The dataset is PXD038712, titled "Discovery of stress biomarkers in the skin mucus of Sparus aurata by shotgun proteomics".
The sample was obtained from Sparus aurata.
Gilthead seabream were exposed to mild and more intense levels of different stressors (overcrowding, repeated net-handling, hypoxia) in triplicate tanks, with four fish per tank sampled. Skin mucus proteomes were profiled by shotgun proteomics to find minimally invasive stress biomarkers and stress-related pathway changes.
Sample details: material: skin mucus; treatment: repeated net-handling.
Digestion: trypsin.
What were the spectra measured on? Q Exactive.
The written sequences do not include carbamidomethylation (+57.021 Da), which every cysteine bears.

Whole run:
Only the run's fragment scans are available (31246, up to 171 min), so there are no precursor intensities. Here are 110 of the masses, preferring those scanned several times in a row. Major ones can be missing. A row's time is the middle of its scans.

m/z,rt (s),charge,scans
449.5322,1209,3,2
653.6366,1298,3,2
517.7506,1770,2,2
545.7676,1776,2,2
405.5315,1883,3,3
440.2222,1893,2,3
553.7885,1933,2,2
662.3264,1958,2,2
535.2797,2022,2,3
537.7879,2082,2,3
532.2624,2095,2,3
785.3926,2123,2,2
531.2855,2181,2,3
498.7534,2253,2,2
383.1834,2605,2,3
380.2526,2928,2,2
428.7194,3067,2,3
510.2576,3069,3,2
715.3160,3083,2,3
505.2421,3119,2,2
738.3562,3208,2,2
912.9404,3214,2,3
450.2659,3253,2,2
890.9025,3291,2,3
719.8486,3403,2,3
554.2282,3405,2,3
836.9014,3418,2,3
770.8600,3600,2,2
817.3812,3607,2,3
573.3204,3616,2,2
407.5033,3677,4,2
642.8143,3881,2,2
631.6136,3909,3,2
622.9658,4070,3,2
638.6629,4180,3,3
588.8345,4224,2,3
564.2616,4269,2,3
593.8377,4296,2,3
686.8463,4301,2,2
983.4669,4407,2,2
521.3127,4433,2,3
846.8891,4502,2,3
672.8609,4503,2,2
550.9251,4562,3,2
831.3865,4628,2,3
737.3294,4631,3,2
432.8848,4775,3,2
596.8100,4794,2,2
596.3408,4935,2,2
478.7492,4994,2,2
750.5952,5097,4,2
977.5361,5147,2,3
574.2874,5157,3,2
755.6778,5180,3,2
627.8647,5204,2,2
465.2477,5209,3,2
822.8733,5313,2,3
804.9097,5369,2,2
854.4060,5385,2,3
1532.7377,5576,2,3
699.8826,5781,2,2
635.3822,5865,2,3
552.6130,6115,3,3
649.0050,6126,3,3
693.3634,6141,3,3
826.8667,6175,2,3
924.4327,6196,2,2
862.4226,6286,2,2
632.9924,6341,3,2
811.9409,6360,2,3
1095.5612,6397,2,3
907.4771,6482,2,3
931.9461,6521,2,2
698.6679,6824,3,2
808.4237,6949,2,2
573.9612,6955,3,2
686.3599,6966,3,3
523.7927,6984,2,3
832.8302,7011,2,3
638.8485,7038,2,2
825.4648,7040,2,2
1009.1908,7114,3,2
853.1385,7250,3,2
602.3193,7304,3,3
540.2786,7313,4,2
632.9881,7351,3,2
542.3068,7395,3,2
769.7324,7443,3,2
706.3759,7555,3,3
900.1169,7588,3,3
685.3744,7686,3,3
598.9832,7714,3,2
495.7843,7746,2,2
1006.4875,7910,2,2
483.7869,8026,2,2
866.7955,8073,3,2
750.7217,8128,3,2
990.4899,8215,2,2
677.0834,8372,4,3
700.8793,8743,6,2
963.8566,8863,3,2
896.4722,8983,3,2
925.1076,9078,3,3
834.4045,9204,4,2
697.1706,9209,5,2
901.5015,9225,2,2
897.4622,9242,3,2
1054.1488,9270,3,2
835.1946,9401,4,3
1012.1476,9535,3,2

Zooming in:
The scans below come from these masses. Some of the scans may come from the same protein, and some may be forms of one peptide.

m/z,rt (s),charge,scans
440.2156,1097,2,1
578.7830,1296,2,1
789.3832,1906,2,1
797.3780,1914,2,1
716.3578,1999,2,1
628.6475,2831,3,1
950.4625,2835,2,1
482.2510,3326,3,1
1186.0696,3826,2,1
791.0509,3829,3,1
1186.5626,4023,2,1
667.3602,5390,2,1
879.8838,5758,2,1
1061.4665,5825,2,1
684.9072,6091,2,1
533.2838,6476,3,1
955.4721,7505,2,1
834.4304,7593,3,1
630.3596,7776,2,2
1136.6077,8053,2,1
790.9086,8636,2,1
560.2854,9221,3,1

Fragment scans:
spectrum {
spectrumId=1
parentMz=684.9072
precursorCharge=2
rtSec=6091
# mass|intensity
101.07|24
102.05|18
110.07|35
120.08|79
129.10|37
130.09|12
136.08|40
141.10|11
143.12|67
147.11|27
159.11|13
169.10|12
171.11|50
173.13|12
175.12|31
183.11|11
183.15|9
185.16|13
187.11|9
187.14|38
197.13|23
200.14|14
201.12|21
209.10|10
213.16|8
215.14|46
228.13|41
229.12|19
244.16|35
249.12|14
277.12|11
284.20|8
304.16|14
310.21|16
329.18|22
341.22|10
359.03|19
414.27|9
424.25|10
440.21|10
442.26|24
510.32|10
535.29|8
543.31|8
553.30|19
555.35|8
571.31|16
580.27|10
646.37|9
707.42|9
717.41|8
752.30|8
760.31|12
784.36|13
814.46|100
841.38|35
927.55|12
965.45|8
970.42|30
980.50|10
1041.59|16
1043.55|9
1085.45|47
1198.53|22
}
What each peak is:
| m/z | ion |
|---|---|
| 147.11 | y(1) +K |
| 244.16 | y(2) +P |
| 646.37 | y(6) |
| 717.41 | y(7) +A |
| 814.46 | y(8) +P |
| 927.55 | y(9) +L |
| 1041.59 | y(10) +N |
| 215.14 | b(2) +LT |
| 442.26 | b(4) +LN |
| 555.35 | b(5) +L |
| 129.10 | y(1)-H2O |
| 130.09 | y(1)-NH3 |
| 197.13 | b(2)-H2O |
| 310.21 | b(3)-H2O |
| 424.25 | b(4)-H2O |
| 187.14 | a(2) |
| 414.27 | a(4) |
| 329.18 | int(TLN) |
| 341.22 | int(LNL) |
| 571.31 | int(PASTTL) |
Peptide call: LTLNLPASTTLPK (99%)
Source protein: Ubiquitin carboxyl-terminal hydrolase 47 (USP47, A0A671XKK5)
Probably mixed in: AVLDEGGFFEER (2+), giving b(2) 171.11, y(1) 175.12, b(3) 284.20, y(2) 304.16, y(4) 580.27, y(6) 784.36, y(7) 841.38, y(8) 970.42, y(9) 1085.45, y(10) 1198.53

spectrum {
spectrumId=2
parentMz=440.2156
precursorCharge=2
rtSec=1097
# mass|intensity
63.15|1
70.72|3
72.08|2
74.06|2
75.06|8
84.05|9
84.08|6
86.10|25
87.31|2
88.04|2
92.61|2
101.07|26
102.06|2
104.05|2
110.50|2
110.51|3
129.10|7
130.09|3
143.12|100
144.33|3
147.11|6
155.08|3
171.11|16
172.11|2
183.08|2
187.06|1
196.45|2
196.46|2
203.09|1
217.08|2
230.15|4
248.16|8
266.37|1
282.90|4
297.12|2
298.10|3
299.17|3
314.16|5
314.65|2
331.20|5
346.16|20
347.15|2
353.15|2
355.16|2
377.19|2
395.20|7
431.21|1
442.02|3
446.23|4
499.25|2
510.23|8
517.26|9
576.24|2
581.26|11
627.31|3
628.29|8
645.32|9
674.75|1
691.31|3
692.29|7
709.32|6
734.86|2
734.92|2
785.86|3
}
What each peak is:
| m/z | ion |
|---|---|
| 147.11 | y(1) +K |
| 248.16 | y(2) +T |
| 395.20 | y(3) +M[Oxidation] |
| 510.23 | y(4) +D |
| 581.26 | y(5) +A |
| 709.32 | y(6) +Q |
| 355.16 | y(6)++ |
| 171.11 | b(2) +GI |
| 299.17 | b(3) +Q |
| 129.10 | y(1)-H2O |
| 130.09 | y(1)-NH3 |
| 230.15 | y(2)-H2O |
| 331.20 | y(3)-CH4SO |
| 377.19 | y(3)-H2O |
| 446.23 | y(4)-CH4SO |
| 517.26 | y(5)-CH4SO |
| 645.32 | y(6)-CH4SO |
| 691.31 | y(6)-H2O |
| 692.29 | y(6)-NH3 |
| 346.16 | y(6)-H2O++ |
| 143.12 | a(2) |
| 431.21 | precursor-H2O++ |
| 74.06 | imm. T |
| 84.05 | imm. Q-NH3 |
| 84.08 | imm. K-NH3 |
| 86.10 | imm. L/I |
| 88.04 | imm. D |
| 101.07 | imm. Q |
| 104.05 | imm. M |
Peptide call: GIQADM[Oxidation]TK (99%)
Source protein: Caveolae associated protein 2b (A0A671YW72)

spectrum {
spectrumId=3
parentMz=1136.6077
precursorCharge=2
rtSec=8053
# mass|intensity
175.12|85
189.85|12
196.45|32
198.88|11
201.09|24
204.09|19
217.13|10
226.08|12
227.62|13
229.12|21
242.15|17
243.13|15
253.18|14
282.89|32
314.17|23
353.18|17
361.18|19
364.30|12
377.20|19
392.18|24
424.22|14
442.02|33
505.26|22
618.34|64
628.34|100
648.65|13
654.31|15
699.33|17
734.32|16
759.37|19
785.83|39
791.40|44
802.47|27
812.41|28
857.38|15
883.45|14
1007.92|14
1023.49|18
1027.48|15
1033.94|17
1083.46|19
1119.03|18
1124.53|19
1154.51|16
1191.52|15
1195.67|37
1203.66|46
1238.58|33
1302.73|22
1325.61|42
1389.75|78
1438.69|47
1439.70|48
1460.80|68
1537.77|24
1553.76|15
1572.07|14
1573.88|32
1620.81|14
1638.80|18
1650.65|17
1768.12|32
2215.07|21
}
What each peak is:
| m/z | ion |
|---|---|
| 377.20 | y(3) +TEK |
| 505.26 | y(4) +Q |
| 618.34 | y(5) +L |
| 802.47 | y(7) +AI |
| 1203.66 | y(11) |
| 1302.73 | y(12) +V |
| 1389.75 | y(13) +S |
| 1460.80 | y(14) +A |
| 1573.88 | y(15) +L |
| 201.09 | b(2) +AE |
| 314.17 | b(3) +L |
| 699.33 | b(6) +EQQ |
| 812.41 | b(7) +L |
| 883.45 | b(8) +A |
Peptide call: AELEQQLASVNSTVAILQTEK (99%)
Source protein: General vesicular transport factor p115 (USO1, A0A671WMY0)

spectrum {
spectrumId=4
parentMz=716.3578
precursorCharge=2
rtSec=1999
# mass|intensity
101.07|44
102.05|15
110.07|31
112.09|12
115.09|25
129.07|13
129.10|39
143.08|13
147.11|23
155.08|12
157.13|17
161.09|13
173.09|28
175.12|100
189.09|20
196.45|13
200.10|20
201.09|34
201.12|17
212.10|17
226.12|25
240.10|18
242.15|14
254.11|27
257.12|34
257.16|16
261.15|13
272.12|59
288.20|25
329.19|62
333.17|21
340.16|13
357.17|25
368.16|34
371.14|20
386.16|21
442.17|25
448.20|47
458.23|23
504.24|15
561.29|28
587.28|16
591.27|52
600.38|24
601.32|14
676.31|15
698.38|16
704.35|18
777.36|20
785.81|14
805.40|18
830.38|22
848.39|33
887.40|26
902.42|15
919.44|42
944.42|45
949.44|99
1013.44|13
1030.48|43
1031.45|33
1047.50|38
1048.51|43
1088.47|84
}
What each peak is:
| m/z | ion |
|---|---|
| 147.11 | y(1) +K |
| 261.15 | y(2) +N |
| 504.24 | y(4) +NE |
| 591.27 | y(5) +S |
| 704.35 | y(6) +I |
| 805.40 | y(7) +T |
| 919.44 | y(8) +N |
| 1047.50 | y(9) +Q |
| 201.09 | b(2) +EA |
| 272.12 | b(3) +A |
| 129.10 | y(1)-H2O |
| 902.42 | y(8)-NH3 |
| 1030.48 | y(9)-NH3 |
| 254.11 | b(3)-H2O |
| 102.05 | a(1) |
| 173.09 | a(2) |
| 101.07 | imm. Q |
| 1048.51 | y(9) iso1 |
Peptide call: EAALQNTISNENK (99%)
Source protein: G patch domain-containing protein 11 (GPATCH11, A0A671VIR7)

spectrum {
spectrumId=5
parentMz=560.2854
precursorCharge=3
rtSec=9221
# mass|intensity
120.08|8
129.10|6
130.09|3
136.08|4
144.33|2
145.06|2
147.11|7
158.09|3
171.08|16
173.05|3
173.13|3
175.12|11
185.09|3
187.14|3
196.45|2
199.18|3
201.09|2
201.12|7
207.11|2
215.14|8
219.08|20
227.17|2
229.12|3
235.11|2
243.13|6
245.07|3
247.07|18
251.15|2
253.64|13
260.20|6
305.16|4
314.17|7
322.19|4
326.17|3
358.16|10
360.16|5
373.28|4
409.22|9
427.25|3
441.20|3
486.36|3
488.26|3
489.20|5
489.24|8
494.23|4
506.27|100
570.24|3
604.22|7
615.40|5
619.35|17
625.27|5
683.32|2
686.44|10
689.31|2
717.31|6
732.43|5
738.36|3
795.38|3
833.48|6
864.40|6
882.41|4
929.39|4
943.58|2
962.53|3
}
What each peak is:
| m/z | ion |
|---|---|
| 175.12 | y(1) +R |
| 322.19 | y(2) +F |
| 409.22 | y(3) +S |
| 506.27 | y(4) +P |
| 253.64 | y(4)++ |
| 619.35 | y(5) +I |
| 732.43 | y(6) +L |
| 833.48 | y(7) +T |
| 962.53 | y(8) +E |
| 247.07 | b(2) +DM |
| 360.16 | b(3) +L |
| 489.20 | b(4) +E |
| 604.22 | b(5) +D |
| 717.31 | b(6) +I |
| 158.09 | y(1)-NH3 |
| 305.16 | y(2)-NH3 |
| 488.26 | y(4)-H2O |
| 489.24 | y(4)-NH3 |
| 929.39 | b(8)-H2O |
| 219.08 | a(2) |
| 689.31 | a(6) |
| 185.09 | int(PS) |
| 187.14 | int(TL-CO) |
| 199.18 | int(LI-CO) |
| 201.12 | int(DI-CO) |
| 207.11 | int(SF-CO) |
| 215.14 | int(TL) |
| 227.17 | int(LI) |
| 229.12 | int(DI) |
| 235.11 | int(SF) |
| 243.13 | int(LE) |
| 245.07 | int(ED) |
| 358.16 | int(LED) |
| 120.08 | imm. F |
Peptide call: DMLEDIETLIPSFR (99%)
Source protein: N-acetylneuraminate lyase (npl, A0A671X4G8)
Probably mixed in: DGALHMIGSLAEILLK (3+), giving y(1) 147.11, b(2) 173.05, y(2) 260.20, y(3) 373.28, y(4) 486.36, b(5) 494.23, y(5) 615.40, b(6) 625.27, y(6) 686.44, b(7) 738.36, b(8) 795.38, b(9) 882.41, y(9) 943.58

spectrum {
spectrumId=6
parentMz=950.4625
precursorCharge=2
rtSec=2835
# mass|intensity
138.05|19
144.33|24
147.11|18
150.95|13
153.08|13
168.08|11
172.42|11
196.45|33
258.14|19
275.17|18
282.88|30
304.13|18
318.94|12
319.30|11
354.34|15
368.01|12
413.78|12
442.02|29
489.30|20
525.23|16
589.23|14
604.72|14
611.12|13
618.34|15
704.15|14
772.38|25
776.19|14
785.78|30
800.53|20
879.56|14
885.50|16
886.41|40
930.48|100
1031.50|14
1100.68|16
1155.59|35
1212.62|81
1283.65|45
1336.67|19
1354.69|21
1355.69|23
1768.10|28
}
What each peak is:
| m/z | ion |
|---|---|
| 147.11 | y(1) +K |
| 275.17 | y(2) +Q |
| 489.30 | y(4) +TI |
| 618.34 | y(5) +E |
| 930.48 | y(9) |
| 1155.59 | y(11) +PQ |
| 1212.62 | y(12) +G |
| 1283.65 | y(13) +A |
| 1354.69 | y(14) +A |
| 304.13 | b(3) +GVM[Oxidation] |
| 258.14 | y(2)-NH3 |
| 1336.67 | y(14)-H2O |
| 1355.69 | y(14) iso1 |
Peptide call: GVM[Oxidation]GGQAAGPQPSGAETIQK (99%)
Source protein: General vesicular transport factor p115 (USO1, A0A671WMY0)

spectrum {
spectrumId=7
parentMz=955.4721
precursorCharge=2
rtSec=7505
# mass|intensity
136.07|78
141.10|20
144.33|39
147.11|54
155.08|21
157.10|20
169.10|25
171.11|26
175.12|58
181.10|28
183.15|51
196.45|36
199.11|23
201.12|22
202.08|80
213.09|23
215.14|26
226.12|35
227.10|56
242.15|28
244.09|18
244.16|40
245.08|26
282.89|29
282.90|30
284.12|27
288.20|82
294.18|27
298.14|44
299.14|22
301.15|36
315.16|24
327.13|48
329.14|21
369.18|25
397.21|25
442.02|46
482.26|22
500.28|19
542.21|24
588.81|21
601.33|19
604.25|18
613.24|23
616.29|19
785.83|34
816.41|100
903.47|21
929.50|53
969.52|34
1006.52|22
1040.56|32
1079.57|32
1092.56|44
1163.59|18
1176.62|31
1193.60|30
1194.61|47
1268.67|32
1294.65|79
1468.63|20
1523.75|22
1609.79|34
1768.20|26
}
What each peak is:
| m/z | ion |
|---|---|
| 175.12 | y(1) +R |
| 288.20 | y(2) +L |
| 500.28 | y(4) +PD |
| 601.33 | y(5) +T |
| 816.41 | y(8) +GAS |
| 929.50 | y(9) +L |
| 1092.56 | y(10) +Y |
| 1193.60 | y(11) +T |
| 1294.65 | y(12) +T |
| 1609.79 | y(15) +SDL |
| 202.08 | b(2) +SN |
| 301.15 | b(3) +V |
| 616.29 | b(6) +SDL |
| 482.26 | y(4)-H2O |
| 284.12 | b(3)-NH3 |
| 242.15 | int(LGA) |
| 136.07 | imm. Y |
Peptide call: SNVSDLTTYLGASTPDLR (90%)
Source protein: Sulfiredoxin-1 (SRXN1, A0A671U629)

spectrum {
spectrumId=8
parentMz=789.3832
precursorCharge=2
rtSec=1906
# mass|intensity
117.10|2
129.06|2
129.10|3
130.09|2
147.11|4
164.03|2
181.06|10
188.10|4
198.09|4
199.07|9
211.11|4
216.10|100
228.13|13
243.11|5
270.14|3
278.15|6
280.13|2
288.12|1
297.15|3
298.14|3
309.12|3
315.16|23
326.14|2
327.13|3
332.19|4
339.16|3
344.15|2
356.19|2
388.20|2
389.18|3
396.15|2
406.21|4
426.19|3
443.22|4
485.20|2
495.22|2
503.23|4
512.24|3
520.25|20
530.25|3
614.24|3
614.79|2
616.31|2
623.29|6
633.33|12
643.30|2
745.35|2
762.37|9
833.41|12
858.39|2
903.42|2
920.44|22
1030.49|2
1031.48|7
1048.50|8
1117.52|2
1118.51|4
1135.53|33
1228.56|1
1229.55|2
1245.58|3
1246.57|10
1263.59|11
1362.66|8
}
What each peak is:
| m/z | ion |
|---|---|
| 147.11 | y(1) +K |
| 278.15 | y(2) +M |
| 406.21 | y(3) +Q |
| 520.25 | y(4) +N |
| 633.33 | y(5) +I |
| 762.37 | y(6) +E |
| 833.41 | y(7) +A |
| 920.44 | y(8) +S |
| 1048.50 | y(9) +Q |
| 1135.53 | y(10) +S |
| 1263.59 | y(11) +Q |
| 1362.66 | y(12) +V |
| 216.10 | b(2) +SQ |
| 315.16 | b(3) +V |
| 443.22 | b(4) +Q |
| 530.25 | b(5) +S |
| 129.10 | y(1)-H2O |
| 130.09 | y(1)-NH3 |
| 388.20 | y(3)-H2O |
| 389.18 | y(3)-NH3 |
| 503.23 | y(4)-NH3 |
| 616.31 | y(5)-NH3 |
| 903.42 | y(8)-NH3 |
| 1030.49 | y(9)-H2O |
| 1031.48 | y(9)-NH3 |
| 1117.52 | y(10)-H2O |
| 1118.51 | y(10)-NH3 |
| 1245.58 | y(11)-H2O |
| 1246.57 | y(11)-NH3 |
| 623.29 | y(11)-H2O++ |
| 198.09 | b(2)-H2O |
| 199.07 | b(2)-NH3 |
| 297.15 | b(3)-H2O |
| 298.14 | b(3)-NH3 |
| 426.19 | b(4)-NH3 |
| 512.24 | b(5)-H2O |
| 188.10 | a(2) |
| 228.13 | int(QV) |
| 243.11 | int(NQ) |
| 288.12 | int(SAE) |
| 326.14 | int(QSQ-H2O) |
| 344.15 | int(QSQ) |
| 356.19 | int(QVQ) |
Peptide call: SQVQSQSAEINQMK (99%)
Source protein: General vesicular transport factor p115 (USO1, A0A671WMY0)

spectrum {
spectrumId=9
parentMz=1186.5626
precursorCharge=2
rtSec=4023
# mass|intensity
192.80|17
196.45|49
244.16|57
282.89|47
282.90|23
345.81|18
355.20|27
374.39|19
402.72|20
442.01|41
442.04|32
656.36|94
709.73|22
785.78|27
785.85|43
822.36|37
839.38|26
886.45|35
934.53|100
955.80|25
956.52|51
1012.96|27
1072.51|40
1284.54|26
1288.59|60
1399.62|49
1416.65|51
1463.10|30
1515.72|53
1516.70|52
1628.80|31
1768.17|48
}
What each peak is:
| m/z | ion |
|---|---|
| 244.16 | y(2) +PK |
| 656.36 | y(6) |
| 886.45 | y(8) +TE |
| 1072.51 | y(10) +GE |
| 1288.59 | y(12) +TN[Deamidated] |
| 1416.65 | y(13) +Q |
| 1515.72 | y(14) +V |
| 1628.80 | y(15) +I |
| 355.20 | y(3)-H2O |
| 1399.62 | y(13)-NH3 |
| 839.38 | b(9)-H2O |
Peptide call: SASNGPTEIVQTN[Deamidated]GETEPSVEPK (90%)
Source protein: AP-1 complex subunit gamma (AP1G1, A0A671XXD9)

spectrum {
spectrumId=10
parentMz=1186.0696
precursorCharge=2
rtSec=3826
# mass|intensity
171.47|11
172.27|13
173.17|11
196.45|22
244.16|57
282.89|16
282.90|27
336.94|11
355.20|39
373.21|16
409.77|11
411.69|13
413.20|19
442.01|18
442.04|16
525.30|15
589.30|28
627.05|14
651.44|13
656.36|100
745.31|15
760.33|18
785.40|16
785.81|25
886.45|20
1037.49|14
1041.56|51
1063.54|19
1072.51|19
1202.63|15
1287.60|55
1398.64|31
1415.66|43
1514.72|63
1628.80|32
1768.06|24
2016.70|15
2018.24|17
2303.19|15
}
Against scan 9, this peptide measures about 0.99 Da lighter. The peaks in common include that scan's y(2), y(6), y(8) and y(10). Moved by the same mass: scan 9's y(12) to 1287.60, y(13) to 1415.66, y(14) to 1514.72.
What each peak is:
| m/z | ion |
|---|---|
| 244.16 | y(2) +PK |
| 373.21 | y(3) +E |
| 656.36 | y(6) +PSV |
| 785.40 | y(7) +E |
| 886.45 | y(8) +T |
| 1072.51 | y(10) +GE |
| 1287.60 | y(12) +TN |
| 1415.66 | y(13) +Q |
| 1514.72 | y(14) +V |
| 355.20 | y(3)-H2O |
| 1398.64 | y(13)-NH3 |
| 413.20 | int(EPSV) |
Peptide call: SASNGPTEIVQTNGETEPSVEPK (90%)
Source protein: AP-1 complex subunit gamma (AP1G1, A0A671XXD9)

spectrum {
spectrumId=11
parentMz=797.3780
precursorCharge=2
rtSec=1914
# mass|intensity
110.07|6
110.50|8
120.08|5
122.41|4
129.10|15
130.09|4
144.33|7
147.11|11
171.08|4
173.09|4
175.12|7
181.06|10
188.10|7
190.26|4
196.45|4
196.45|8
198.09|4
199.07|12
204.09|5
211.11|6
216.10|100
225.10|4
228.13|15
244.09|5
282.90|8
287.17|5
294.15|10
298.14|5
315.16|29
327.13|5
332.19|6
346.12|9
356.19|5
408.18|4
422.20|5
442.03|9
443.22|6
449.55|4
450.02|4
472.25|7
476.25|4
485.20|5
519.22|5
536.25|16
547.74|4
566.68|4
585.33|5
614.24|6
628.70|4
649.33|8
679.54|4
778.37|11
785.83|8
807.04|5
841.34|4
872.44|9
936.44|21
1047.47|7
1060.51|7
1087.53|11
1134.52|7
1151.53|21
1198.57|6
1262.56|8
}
Relative to scan 8, this peptide measures about 15.99 Da heavier. The peaks in common include that scan's b(2), b(3), b(4) and y(1). Shifted by that mass: scan 8's y(2) to 294.15, y(3) to 422.20, y(4) to 536.25, y(5) to 649.33, y(6) to 778.37.
What each peak is:
| m/z | ion |
|---|---|
| 147.11 | y(1) +K |
| 294.15 | y(2) +M[Oxidation] |
| 422.20 | y(3) +Q |
| 536.25 | y(4) +N |
| 649.33 | y(5) +I |
| 778.37 | y(6) +E |
| 936.44 | y(8) +SA |
| 1151.53 | y(10) +SQ |
| 216.10 | b(2) +SQ |
| 315.16 | b(3) +V |
| 443.22 | b(4) +Q |
| 129.10 | y(1)-H2O |
| 130.09 | y(1)-NH3 |
| 472.25 | y(4)-CH4SO |
| 519.22 | y(4)-NH3 |
| 585.33 | y(5)-CH4SO |
| 872.44 | y(8)-CH4SO |
| 1047.47 | y(9)-NH3 |
| 1087.53 | y(10)-CH4SO |
| 1262.56 | y(11)-NH3 |
| 198.09 | b(2)-H2O |
| 199.07 | b(2)-NH3 |
| 298.14 | b(3)-NH3 |
| 188.10 | a(2) |
| 287.17 | a(3) |
| 228.13 | int(QV) |
| 356.19 | int(QVQ) |
Peptide call: SQVQSQSAEINQM[Oxidation]K (99%)
Source protein: General vesicular transport factor p115 (USO1, A0A671WMY0)

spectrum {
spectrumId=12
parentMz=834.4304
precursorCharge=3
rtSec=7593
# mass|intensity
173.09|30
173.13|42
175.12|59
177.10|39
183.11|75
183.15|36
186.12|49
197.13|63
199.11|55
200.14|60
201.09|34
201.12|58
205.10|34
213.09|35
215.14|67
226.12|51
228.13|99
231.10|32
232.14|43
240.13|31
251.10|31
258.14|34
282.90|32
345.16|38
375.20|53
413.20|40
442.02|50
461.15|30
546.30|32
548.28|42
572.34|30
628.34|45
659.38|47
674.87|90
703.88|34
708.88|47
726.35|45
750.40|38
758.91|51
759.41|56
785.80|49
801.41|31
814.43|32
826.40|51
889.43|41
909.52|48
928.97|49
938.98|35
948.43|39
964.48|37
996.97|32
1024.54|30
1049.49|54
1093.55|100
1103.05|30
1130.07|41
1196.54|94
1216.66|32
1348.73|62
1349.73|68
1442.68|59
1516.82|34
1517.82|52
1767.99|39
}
What each peak is:
| m/z | ion |
|---|---|
| 175.12 | y(1) +R |
| 232.14 | y(2) +G |
| 546.30 | y(5) +SNI |
| 659.38 | y(6) +L |
| 909.52 | y(8) +HL |
| 1024.54 | y(9) +D |
| 1348.73 | y(12) +PNI |
| 674.87 | y(12)++ |
| 1516.82 | y(14) +PA |
| 758.91 | y(14)++ |
| 199.11 | b(2) +TP |
| 413.20 | b(4) +VD |
| 750.40 | y(14)-NH3++ |
| 814.43 | y(15)-NH3++ |
| 1093.55 | y(20)-H2O++ |
| 461.15 | int(DTED) |
| 759.41 | y(14)++ iso1 |
| 1349.73 | y(12) iso1 |
| 1517.82 | y(14) iso1 |
Peptide call: TPVDTEDVQPAPNIDHLLSNIGR (90%)
Source protein: Rho GTPase activating protein 23 (ARHGAP23, A0A671W241)

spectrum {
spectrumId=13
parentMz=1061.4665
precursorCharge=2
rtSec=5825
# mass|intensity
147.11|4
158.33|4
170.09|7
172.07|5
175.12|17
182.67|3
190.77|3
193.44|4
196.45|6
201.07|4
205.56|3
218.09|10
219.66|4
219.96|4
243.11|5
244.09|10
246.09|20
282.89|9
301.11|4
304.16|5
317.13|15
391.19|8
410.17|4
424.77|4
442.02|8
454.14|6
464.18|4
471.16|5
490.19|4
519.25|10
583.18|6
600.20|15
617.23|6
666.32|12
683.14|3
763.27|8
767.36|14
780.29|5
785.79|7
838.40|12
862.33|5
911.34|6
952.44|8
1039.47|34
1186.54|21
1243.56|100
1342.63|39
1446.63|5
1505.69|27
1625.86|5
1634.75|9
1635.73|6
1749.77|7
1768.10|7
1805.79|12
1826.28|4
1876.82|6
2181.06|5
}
What each peak is:
| m/z | ion |
|---|---|
| 175.12 | y(1) +R |
| 304.16 | y(2) +E |
| 391.19 | y(3) +S |
| 519.25 | y(4) +Q |
| 666.32 | y(5) +F |
| 767.36 | y(6) +T |
| 838.40 | y(7) +A |
| 952.44 | y(8) +N |
| 1039.47 | y(9) +S |
| 1186.54 | y(10) +F |
| 1243.56 | y(11) +G |
| 1342.63 | y(12) +V |
| 1505.69 | y(13) +Y |
| 1634.75 | y(14) +E |
| 1805.79 | y(16) +GN |
| 1876.82 | y(17) +A |
| 246.09 | b(2) +NM |
| 317.13 | b(3) +A |
| 617.23 | b(6) +GNE |
| 780.29 | b(7) +Y |
| 471.16 | b(5)-NH3 |
| 600.20 | b(6)-NH3 |
| 763.27 | b(7)-NH3 |
| 862.33 | b(8)-NH3 |
| 218.09 | a(2) |
| 172.07 | int(GN) |
| 243.11 | int(AGN) |
| 244.09 | int(NE) |
| 301.11 | int(GNE) |
| 464.18 | int(GNEY) |
Peptide call: NMAGNEYVGFSNATFQSER (99%)
Source protein: glutaminase (glsb, A0A671V2R4)

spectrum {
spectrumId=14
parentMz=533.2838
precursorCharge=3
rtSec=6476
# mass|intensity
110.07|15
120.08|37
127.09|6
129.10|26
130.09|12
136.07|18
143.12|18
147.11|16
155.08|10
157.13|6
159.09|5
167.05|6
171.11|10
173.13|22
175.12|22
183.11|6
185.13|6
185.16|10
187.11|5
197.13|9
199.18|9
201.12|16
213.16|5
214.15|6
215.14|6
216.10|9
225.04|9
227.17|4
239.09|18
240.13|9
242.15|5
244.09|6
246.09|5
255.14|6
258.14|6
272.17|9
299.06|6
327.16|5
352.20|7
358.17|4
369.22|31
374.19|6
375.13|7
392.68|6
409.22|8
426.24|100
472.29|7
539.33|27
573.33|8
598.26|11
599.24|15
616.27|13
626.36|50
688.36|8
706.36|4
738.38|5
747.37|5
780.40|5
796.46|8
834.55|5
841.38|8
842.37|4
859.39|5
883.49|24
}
What each peak is:
| m/z | ion |
|---|---|
| 175.12 | y(1) +R |
| 272.17 | y(2) +P |
| 369.22 | y(3) +P |
| 426.24 | y(4) +G |
| 539.33 | y(5) +L |
| 626.36 | y(6) +S |
| 796.46 | y(8) +GL |
| 883.49 | y(9) +S |
| 242.15 | b(2) +QL |
| 616.27 | b(5) +MNE |
| 859.39 | b(8) +VSG |
| 255.14 | y(2)-NH3 |
| 352.20 | y(3)-NH3 |
| 409.22 | y(4)-NH3 |
| 598.26 | b(5)-H2O |
| 599.24 | b(5)-NH3 |
| 841.38 | b(8)-H2O |
| 842.37 | b(8)-NH3 |
| 214.15 | a(2) |
| 127.09 | int(GP-CO) |
| 143.12 | int(GL-CO) |
| 155.08 | int(GP) |
| 171.11 | int(GL) |
| 173.13 | int(LS-CO) |
| 183.11 | int(LS-H2O) |
| 187.11 | int(VS) |
| 201.12 | int(LS) |
| 216.10 | int(NE-CO) |
| 240.13 | int(SGL-H2O) |
| 244.09 | int(NE) |
| 246.09 | int(MN) |
| 258.14 | int(SGL) |
| 375.13 | int(MNE) |
Peptide call: QLMNEVSGLSLGPPR (99%)
Source protein: N-acetylneuraminate lyase (npl, A0A671X4G8)

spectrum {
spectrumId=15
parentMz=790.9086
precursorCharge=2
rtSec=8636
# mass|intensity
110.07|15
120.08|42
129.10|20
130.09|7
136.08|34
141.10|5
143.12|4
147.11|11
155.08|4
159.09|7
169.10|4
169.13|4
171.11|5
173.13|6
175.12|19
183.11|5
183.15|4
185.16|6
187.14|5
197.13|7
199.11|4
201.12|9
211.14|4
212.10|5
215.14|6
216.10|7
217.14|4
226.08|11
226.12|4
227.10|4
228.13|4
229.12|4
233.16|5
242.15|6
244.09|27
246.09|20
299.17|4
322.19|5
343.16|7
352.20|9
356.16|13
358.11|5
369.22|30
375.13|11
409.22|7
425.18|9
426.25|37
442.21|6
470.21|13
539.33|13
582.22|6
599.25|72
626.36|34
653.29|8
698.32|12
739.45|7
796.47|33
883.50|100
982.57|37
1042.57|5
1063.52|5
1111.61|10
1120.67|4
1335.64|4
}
Compared with scan 14, the neutral mass is about 17.03 Da lighter. The peaks in common include that scan's y(1), y(3), y(4), y(5), y(6), y(8) and y(9). Moved by the same mass: scan 14's b(5) to 599.25.
What each peak is:
| m/z | ion |
|---|---|
| 175.12 | y(1) +R |
| 369.22 | y(3) +PP |
| 426.25 | y(4) +G |
| 539.33 | y(5) +L |
| 626.36 | y(6) +S |
| 739.45 | y(7) +L |
| 796.47 | y(8) +G |
| 883.50 | y(9) +S |
| 982.57 | y(10) +V |
| 1111.61 | y(11) +E |
| 356.16 | b(3) +[Gln->pyro-Glu]-QLM |
| 470.21 | b(4) +N |
| 599.25 | b(5) +E |
| 698.32 | b(6) +V |
| 352.20 | y(3)-NH3 |
| 409.22 | y(4)-NH3 |
| 582.22 | b(5)-NH3 |
| 197.13 | a(2) |
| 442.21 | a(4) |
| 143.12 | int(GL-CO) |
| 155.08 | int(GP) |
| 171.11 | int(GL) |
| 173.13 | int(LS-CO) |
| 183.11 | int(LS-H2O) |
| 201.12 | int(LS) |
| 216.10 | int(NE-CO) |
| 226.08 | int(NE-H2O) |
| 229.12 | int(EV) |
| 244.09 | int(NE) |
| 246.09 | int(MN) |
| 343.16 | int(NEV) |
| 375.13 | int(MNE) |
Peptide call: [Gln->pyro-Glu]-QLMNEVSGLSLGPPR (99%)
Source protein: N-acetylneuraminate lyase (npl, A0A671X4G8)

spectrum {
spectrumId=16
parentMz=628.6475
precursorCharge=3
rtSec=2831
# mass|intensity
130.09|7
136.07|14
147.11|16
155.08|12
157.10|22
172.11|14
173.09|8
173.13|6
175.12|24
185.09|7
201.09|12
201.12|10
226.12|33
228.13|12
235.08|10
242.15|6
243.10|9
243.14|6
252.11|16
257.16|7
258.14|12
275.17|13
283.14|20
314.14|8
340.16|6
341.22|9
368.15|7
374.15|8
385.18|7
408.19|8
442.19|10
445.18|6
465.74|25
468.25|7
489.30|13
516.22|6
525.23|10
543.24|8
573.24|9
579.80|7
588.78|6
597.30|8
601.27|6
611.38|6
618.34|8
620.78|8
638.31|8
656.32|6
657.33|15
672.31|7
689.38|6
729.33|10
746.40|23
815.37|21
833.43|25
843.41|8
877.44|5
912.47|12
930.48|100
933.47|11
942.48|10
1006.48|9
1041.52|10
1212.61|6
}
Compared with scan 6, the neutral mass is about 15.99 Da lighter. The peaks in common include that scan's y(1), y(2), y(4), y(5), y(9) and y(12).
What each peak is:
| m/z | ion |
|---|---|
| 147.11 | y(1) +K |
| 275.17 | y(2) +Q |
| 489.30 | y(4) +TI |
| 618.34 | y(5) +E |
| 689.38 | y(6) +A |
| 746.40 | y(7) +G |
| 833.43 | y(8) +S |
| 930.48 | y(9) +P |
| 465.74 | y(9)++ |
| 1212.61 | y(12) +GPQ |
| 157.10 | b(2) +GV |
| 601.27 | b(7) |
| 672.31 | b(8) +A |
| 729.33 | b(9) +G |
| 130.09 | y(1)-NH3 |
| 257.16 | y(2)-H2O |
| 258.14 | y(2)-NH3 |
| 912.47 | y(9)-H2O |
| 1041.52 | y(10)-NH3 |
| 155.08 | int(GP) |
| 173.09 | int(AE-CO) |
| 185.09 | int(PS) |
| 201.09 | int(AE) |
| 226.12 | int(PQ) |
| 242.15 | int(IQ) |
| 243.10 | int(GGQ) |
| 283.14 | int(GPQ) |
| 314.14 | int(GGQA) |
| 374.15 | int(MGGQ) |
| 442.19 | int(PSGAE) |
| 543.24 | int(PSGAET) |
Peptide call: GVMGGQAAGPQPSGAETIQK (99%)
Source protein: General vesicular transport factor p115 (USO1, A0A671WMY0)

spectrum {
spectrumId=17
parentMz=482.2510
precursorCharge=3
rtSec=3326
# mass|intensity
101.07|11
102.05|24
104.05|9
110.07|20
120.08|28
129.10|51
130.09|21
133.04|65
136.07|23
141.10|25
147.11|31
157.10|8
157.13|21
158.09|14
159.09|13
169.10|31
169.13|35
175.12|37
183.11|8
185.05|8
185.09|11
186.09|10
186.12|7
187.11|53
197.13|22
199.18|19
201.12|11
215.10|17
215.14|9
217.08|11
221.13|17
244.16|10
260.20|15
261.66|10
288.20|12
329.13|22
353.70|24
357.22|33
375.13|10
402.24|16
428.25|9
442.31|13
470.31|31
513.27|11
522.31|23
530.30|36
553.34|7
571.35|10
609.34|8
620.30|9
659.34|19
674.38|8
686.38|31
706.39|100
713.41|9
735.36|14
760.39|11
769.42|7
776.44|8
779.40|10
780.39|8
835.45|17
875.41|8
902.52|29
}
What each peak is:
| m/z | ion |
|---|---|
| 175.12 | y(1) +R |
| 288.20 | y(2) +L |
| 522.31 | y(4) +PH |
| 261.66 | y(4)++ |
| 609.34 | y(5) +S |
| 706.39 | y(6) +P |
| 353.70 | y(6)++ |
| 902.52 | y(8) +PV |
| 215.10 | b(2) +DV |
| 375.13 | b(3) +C |
| 158.09 | y(1)-NH3 |
| 187.11 | a(2) |
| 329.13 | int(CPA) |
| 110.07 | imm. H |
| 133.04 | imm. C(cam) |
Peptide call: DVCPAPVPSPHLR (99%)
Source protein: Adipose secreted signaling protein (ADISSP, A0A671TUW4)

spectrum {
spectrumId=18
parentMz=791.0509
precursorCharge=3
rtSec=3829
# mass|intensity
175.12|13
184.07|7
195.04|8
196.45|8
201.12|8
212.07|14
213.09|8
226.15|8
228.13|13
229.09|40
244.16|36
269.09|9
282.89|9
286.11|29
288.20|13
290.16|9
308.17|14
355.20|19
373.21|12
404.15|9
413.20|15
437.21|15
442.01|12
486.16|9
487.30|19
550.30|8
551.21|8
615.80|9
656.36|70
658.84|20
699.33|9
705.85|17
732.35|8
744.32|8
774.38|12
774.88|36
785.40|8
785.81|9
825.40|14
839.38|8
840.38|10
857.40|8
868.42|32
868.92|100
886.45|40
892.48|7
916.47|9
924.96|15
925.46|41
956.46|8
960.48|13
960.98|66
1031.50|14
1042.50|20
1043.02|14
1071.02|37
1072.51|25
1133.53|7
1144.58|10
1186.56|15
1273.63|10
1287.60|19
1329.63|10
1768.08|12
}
Same neutral mass as scan 10, at another charge and at about the same time. Shared peaks include that scan's y(2), y(3), y(6), y(7), y(8), y(10) and y(12).
What each peak is:
| m/z | ion |
|---|---|
| 244.16 | y(2) +PK |
| 373.21 | y(3) +E |
| 656.36 | y(6) +PSV |
| 785.40 | y(7) +E |
| 886.45 | y(8) +T |
| 1072.51 | y(10) +GE |
| 1186.56 | y(11) +N |
| 1287.60 | y(12) +T |
| 744.32 | b(8) |
| 857.40 | b(9) +I |
| 956.46 | b(10) +V |
| 226.15 | y(2)-H2O |
| 355.20 | y(3)-H2O |
| 699.33 | y(13)-H2O++ |
| 1133.53 | y(22)-H2O++ |
| 839.38 | b(9)-H2O |
| 840.38 | b(9)-NH3 |
| 413.20 | int(EPSV) |
Peptide call: SASNGPTEIVQTNGETEPSVEPK (90%)
Source protein: AP-1 complex subunit gamma (AP1G1, A0A671XXD9)

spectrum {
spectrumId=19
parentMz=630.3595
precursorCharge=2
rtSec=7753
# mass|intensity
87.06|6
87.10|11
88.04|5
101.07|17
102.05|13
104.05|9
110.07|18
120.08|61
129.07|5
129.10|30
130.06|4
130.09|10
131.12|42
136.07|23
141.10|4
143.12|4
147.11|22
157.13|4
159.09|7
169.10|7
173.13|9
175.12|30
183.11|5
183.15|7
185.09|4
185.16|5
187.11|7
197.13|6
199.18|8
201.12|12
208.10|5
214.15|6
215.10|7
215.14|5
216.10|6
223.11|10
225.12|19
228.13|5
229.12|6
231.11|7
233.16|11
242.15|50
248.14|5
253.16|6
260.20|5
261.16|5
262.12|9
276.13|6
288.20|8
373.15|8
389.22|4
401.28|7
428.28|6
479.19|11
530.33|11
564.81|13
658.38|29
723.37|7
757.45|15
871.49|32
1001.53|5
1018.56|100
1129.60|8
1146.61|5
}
What each peak is:
| m/z | ion |
|---|---|
| 175.12 | y(1) +R |
| 288.20 | y(2) +L |
| 401.28 | y(3) +L |
| 530.33 | y(4) +E |
| 658.38 | y(5) +Q |
| 757.45 | y(6) +V |
| 871.49 | y(7) +N |
| 1018.56 | y(8) +F |
| 1146.61 | y(9) +Q |
| 242.15 | b(2) +IQ |
| 389.22 | b(3) +F |
| 1001.53 | y(8)-NH3 |
| 1129.60 | y(9)-NH3 |
| 564.81 | y(9)-H2O++ |
| 225.12 | b(2)-NH3 |
| 214.15 | a(2) |
| 228.13 | int(VQ) |
| 248.14 | int(QF-CO) |
| 262.12 | int(FN) |
| 276.13 | int(QF) |
| 87.06 | imm. N |
| 101.07 | imm. Q |
| 102.05 | imm. E |
| 120.08 | imm. F |
Peptide call: IQFNVQELLR (99%)
Source protein: N-acetylneuraminate lyase (npl, A0A671X4G8)

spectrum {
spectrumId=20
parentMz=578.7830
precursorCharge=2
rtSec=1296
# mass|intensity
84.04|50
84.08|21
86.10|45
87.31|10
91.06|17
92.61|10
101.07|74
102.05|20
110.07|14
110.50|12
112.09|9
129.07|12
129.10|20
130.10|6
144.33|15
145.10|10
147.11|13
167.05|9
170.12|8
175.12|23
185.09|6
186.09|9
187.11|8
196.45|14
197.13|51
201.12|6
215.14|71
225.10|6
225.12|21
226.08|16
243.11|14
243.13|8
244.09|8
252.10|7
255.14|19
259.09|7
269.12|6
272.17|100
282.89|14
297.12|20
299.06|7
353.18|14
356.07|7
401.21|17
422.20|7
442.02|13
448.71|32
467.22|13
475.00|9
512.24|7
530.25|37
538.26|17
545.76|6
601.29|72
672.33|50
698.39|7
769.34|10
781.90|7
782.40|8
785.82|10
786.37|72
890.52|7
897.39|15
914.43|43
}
What each peak is:
| m/z | ion |
|---|---|
| 175.12 | y(1) +R |
| 272.17 | y(2) +P |
| 401.21 | y(3) +E |
| 530.25 | y(4) +E |
| 601.29 | y(5) +A |
| 672.33 | y(6) +A |
| 786.37 | y(7) +N |
| 914.43 | y(8) +Q |
| 243.13 | b(2) +EI |
| 255.14 | y(2)-NH3 |
| 512.24 | y(4)-H2O |
| 769.34 | y(7)-NH3 |
| 897.39 | y(8)-NH3 |
| 448.71 | y(8)-H2O++ |
| 225.12 | b(2)-H2O |
| 353.18 | b(3)-H2O |
| 467.22 | b(4)-H2O |
| 538.26 | b(5)-H2O |
| 102.05 | a(1) |
| 215.14 | a(2) |
| 186.09 | int(NA) |
| 243.11 | int(QN) |
| 259.09 | int(EE) |
| 84.04 | imm. E-H2O |
| 86.10 | imm. L/I |
| 101.07 | imm. Q |
| 112.09 | imm. R-NH3 |
Peptide call: EIQNAAEEPR (99%)
Source protein: Ubiquitin carboxyl-terminal hydrolase 47 (USP47, A0A671XKK5)

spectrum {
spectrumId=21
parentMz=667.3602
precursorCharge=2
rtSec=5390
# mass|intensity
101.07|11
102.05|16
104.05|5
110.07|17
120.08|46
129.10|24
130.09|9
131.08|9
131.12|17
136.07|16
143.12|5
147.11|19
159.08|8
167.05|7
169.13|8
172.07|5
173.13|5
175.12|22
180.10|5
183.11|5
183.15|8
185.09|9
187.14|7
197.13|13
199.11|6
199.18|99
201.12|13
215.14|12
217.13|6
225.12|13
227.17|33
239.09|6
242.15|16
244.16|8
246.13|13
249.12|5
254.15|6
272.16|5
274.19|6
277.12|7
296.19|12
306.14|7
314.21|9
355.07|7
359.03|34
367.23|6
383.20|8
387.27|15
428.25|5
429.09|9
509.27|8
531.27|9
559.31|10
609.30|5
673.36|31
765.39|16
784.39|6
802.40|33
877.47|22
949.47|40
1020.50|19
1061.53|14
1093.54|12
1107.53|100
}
What each peak is:
| m/z | ion |
|---|---|
| 175.12 | y(1) +R |
| 274.19 | y(2) +V |
| 387.27 | y(3) +I |
| 559.31 | y(5) +GD |
| 673.36 | y(6) +N |
| 802.40 | y(7) +E |
| 949.47 | y(8) +F |
| 1020.50 | y(9) +A |
| 1107.53 | y(10) +S |
| 227.17 | b(2) +LI |
| 314.21 | b(3) +S |
| 784.39 | y(7)-H2O |
| 296.19 | b(3)-H2O |
| 367.23 | b(4)-H2O |
| 199.18 | a(2) |
| 131.08 | int(SA-CO) |
| 159.08 | int(SA) |
| 172.07 | int(NG) |
| 173.13 | int(IS-CO) |
| 183.11 | int(IS-H2O) |
| 201.12 | int(IS) |
| 249.12 | int(FE-CO) |
| 254.15 | int(ISA-H2O) |
| 272.16 | int(ISA) |
| 277.12 | int(FE) |
| 306.14 | int(SAF) |
| 102.05 | imm. E |
| 120.08 | imm. F |
Peptide call: LISAFENGDIVR (99%)
Source protein: N-acetylneuraminate lyase (npl, A0A671X4G8)

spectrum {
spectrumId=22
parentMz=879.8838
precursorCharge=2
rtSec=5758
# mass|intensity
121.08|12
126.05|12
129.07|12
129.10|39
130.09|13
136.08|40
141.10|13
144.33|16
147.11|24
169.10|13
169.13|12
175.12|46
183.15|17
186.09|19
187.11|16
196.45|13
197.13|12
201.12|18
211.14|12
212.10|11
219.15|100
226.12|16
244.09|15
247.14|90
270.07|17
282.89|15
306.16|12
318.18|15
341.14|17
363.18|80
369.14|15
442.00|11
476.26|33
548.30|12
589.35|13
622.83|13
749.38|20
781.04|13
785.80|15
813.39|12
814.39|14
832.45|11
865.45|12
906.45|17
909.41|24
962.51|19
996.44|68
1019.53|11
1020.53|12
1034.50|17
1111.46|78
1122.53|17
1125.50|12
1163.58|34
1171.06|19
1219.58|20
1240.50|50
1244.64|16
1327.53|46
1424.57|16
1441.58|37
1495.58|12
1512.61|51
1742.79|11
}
What each peak is:
| m/z | ion |
|---|---|
| 175.12 | y(1) +R |
| 306.16 | y(2) +M |
| 363.18 | y(3) +G |
| 476.26 | y(4) +L |
| 589.35 | y(5) +L |
| 749.38 | y(6) +C |
| 909.41 | y(7) +C |
| 996.44 | y(8) +S |
| 1111.46 | y(9) +D |
| 1240.50 | y(10) +E |
| 1327.53 | y(11) +S |
| 1441.58 | y(12) +N |
| 1512.61 | y(13) +A |
| 247.14 | b(2) +VF |
| 318.18 | b(3) +A |
| 1424.57 | y(12)-NH3 |
| 1495.58 | y(13)-NH3 |
| 219.15 | a(2) |
| 186.09 | int(AN) |
Peptide call: VFANSEDSCCLLGMR (99%)
Source protein: ATP-dependent 6-phosphofructokinase (PFKP, A0A671Z0U7)

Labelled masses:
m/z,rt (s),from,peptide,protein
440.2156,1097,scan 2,GIQADM[Oxidation]TK,Caveolae associated protein 2b (A0A671YW72)
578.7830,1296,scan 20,EIQNAAEEPR,USP47
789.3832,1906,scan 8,SQVQSQSAEINQMK,USO1
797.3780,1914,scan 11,SQVQSQSAEINQM[Oxidation]K,USO1
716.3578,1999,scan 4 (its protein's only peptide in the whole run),EAALQNTISNENK,GPATCH11 (rests on one peptide)
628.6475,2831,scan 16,GVMGGQAAGPQPSGAETIQK,USO1
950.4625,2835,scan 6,GVM[Oxidation]GGQAAGPQPSGAETIQK,USO1
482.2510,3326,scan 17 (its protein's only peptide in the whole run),DVCPAPVPSPHLR,ADISSP (rests on one peptide)
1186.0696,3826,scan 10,SASNGPTEIVQTNGETEPSVEPK,AP1G1
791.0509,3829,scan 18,SASNGPTEIVQTNGETEPSVEPK,AP1G1
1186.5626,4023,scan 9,SASNGPTEIVQTN[Deamidated]GETEPSVEPK,AP1G1
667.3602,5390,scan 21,LISAFENGDIVR,npl
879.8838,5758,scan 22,VFANSEDSCCLLGMR,PFKP
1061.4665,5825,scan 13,NMAGNEYVGFSNATFQSER,glsb
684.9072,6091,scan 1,LTLNLPASTTLPK,USP47
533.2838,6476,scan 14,QLMNEVSGLSLGPPR,npl
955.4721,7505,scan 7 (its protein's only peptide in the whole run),SNVSDLTTYLGASTPDLR,SRXN1 (rests on one peptide)
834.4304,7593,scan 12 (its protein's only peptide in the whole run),TPVDTEDVQPAPNIDHLLSNIGR,ARHGAP23 (rests on one peptide)
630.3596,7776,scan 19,IQFNVQELLR,npl
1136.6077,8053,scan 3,AELEQQLASVNSTVAILQTEK,USO1
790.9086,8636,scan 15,[Gln->pyro-Glu]-QLMNEVSGLSLGPPR,npl
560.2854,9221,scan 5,DMLEDIETLIPSFR,npl

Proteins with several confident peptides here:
- Scans 1 and 20: 2 peptides of Ubiquitin carboxyl-terminal hydrolase 47 (USP47, A0A671XKK5). These scans cover residues 15-24 and 42-54 of its 1370 residues.
- Scans 3, 6, 8, 11 and 16: 3 peptides of General vesicular transport factor p115 (USO1, A0A671WMY0). These scans cover residues 6-25, 809-822 and 881-901 of its 967 residues.
- Scans 5, 14, 15, 19 and 21: 4 peptides of N-acetylneuraminate lyase (npl, A0A671X4G8). These scans cover residues 161-174, 233-244, 248-257 and 271-285 of its 310 residues.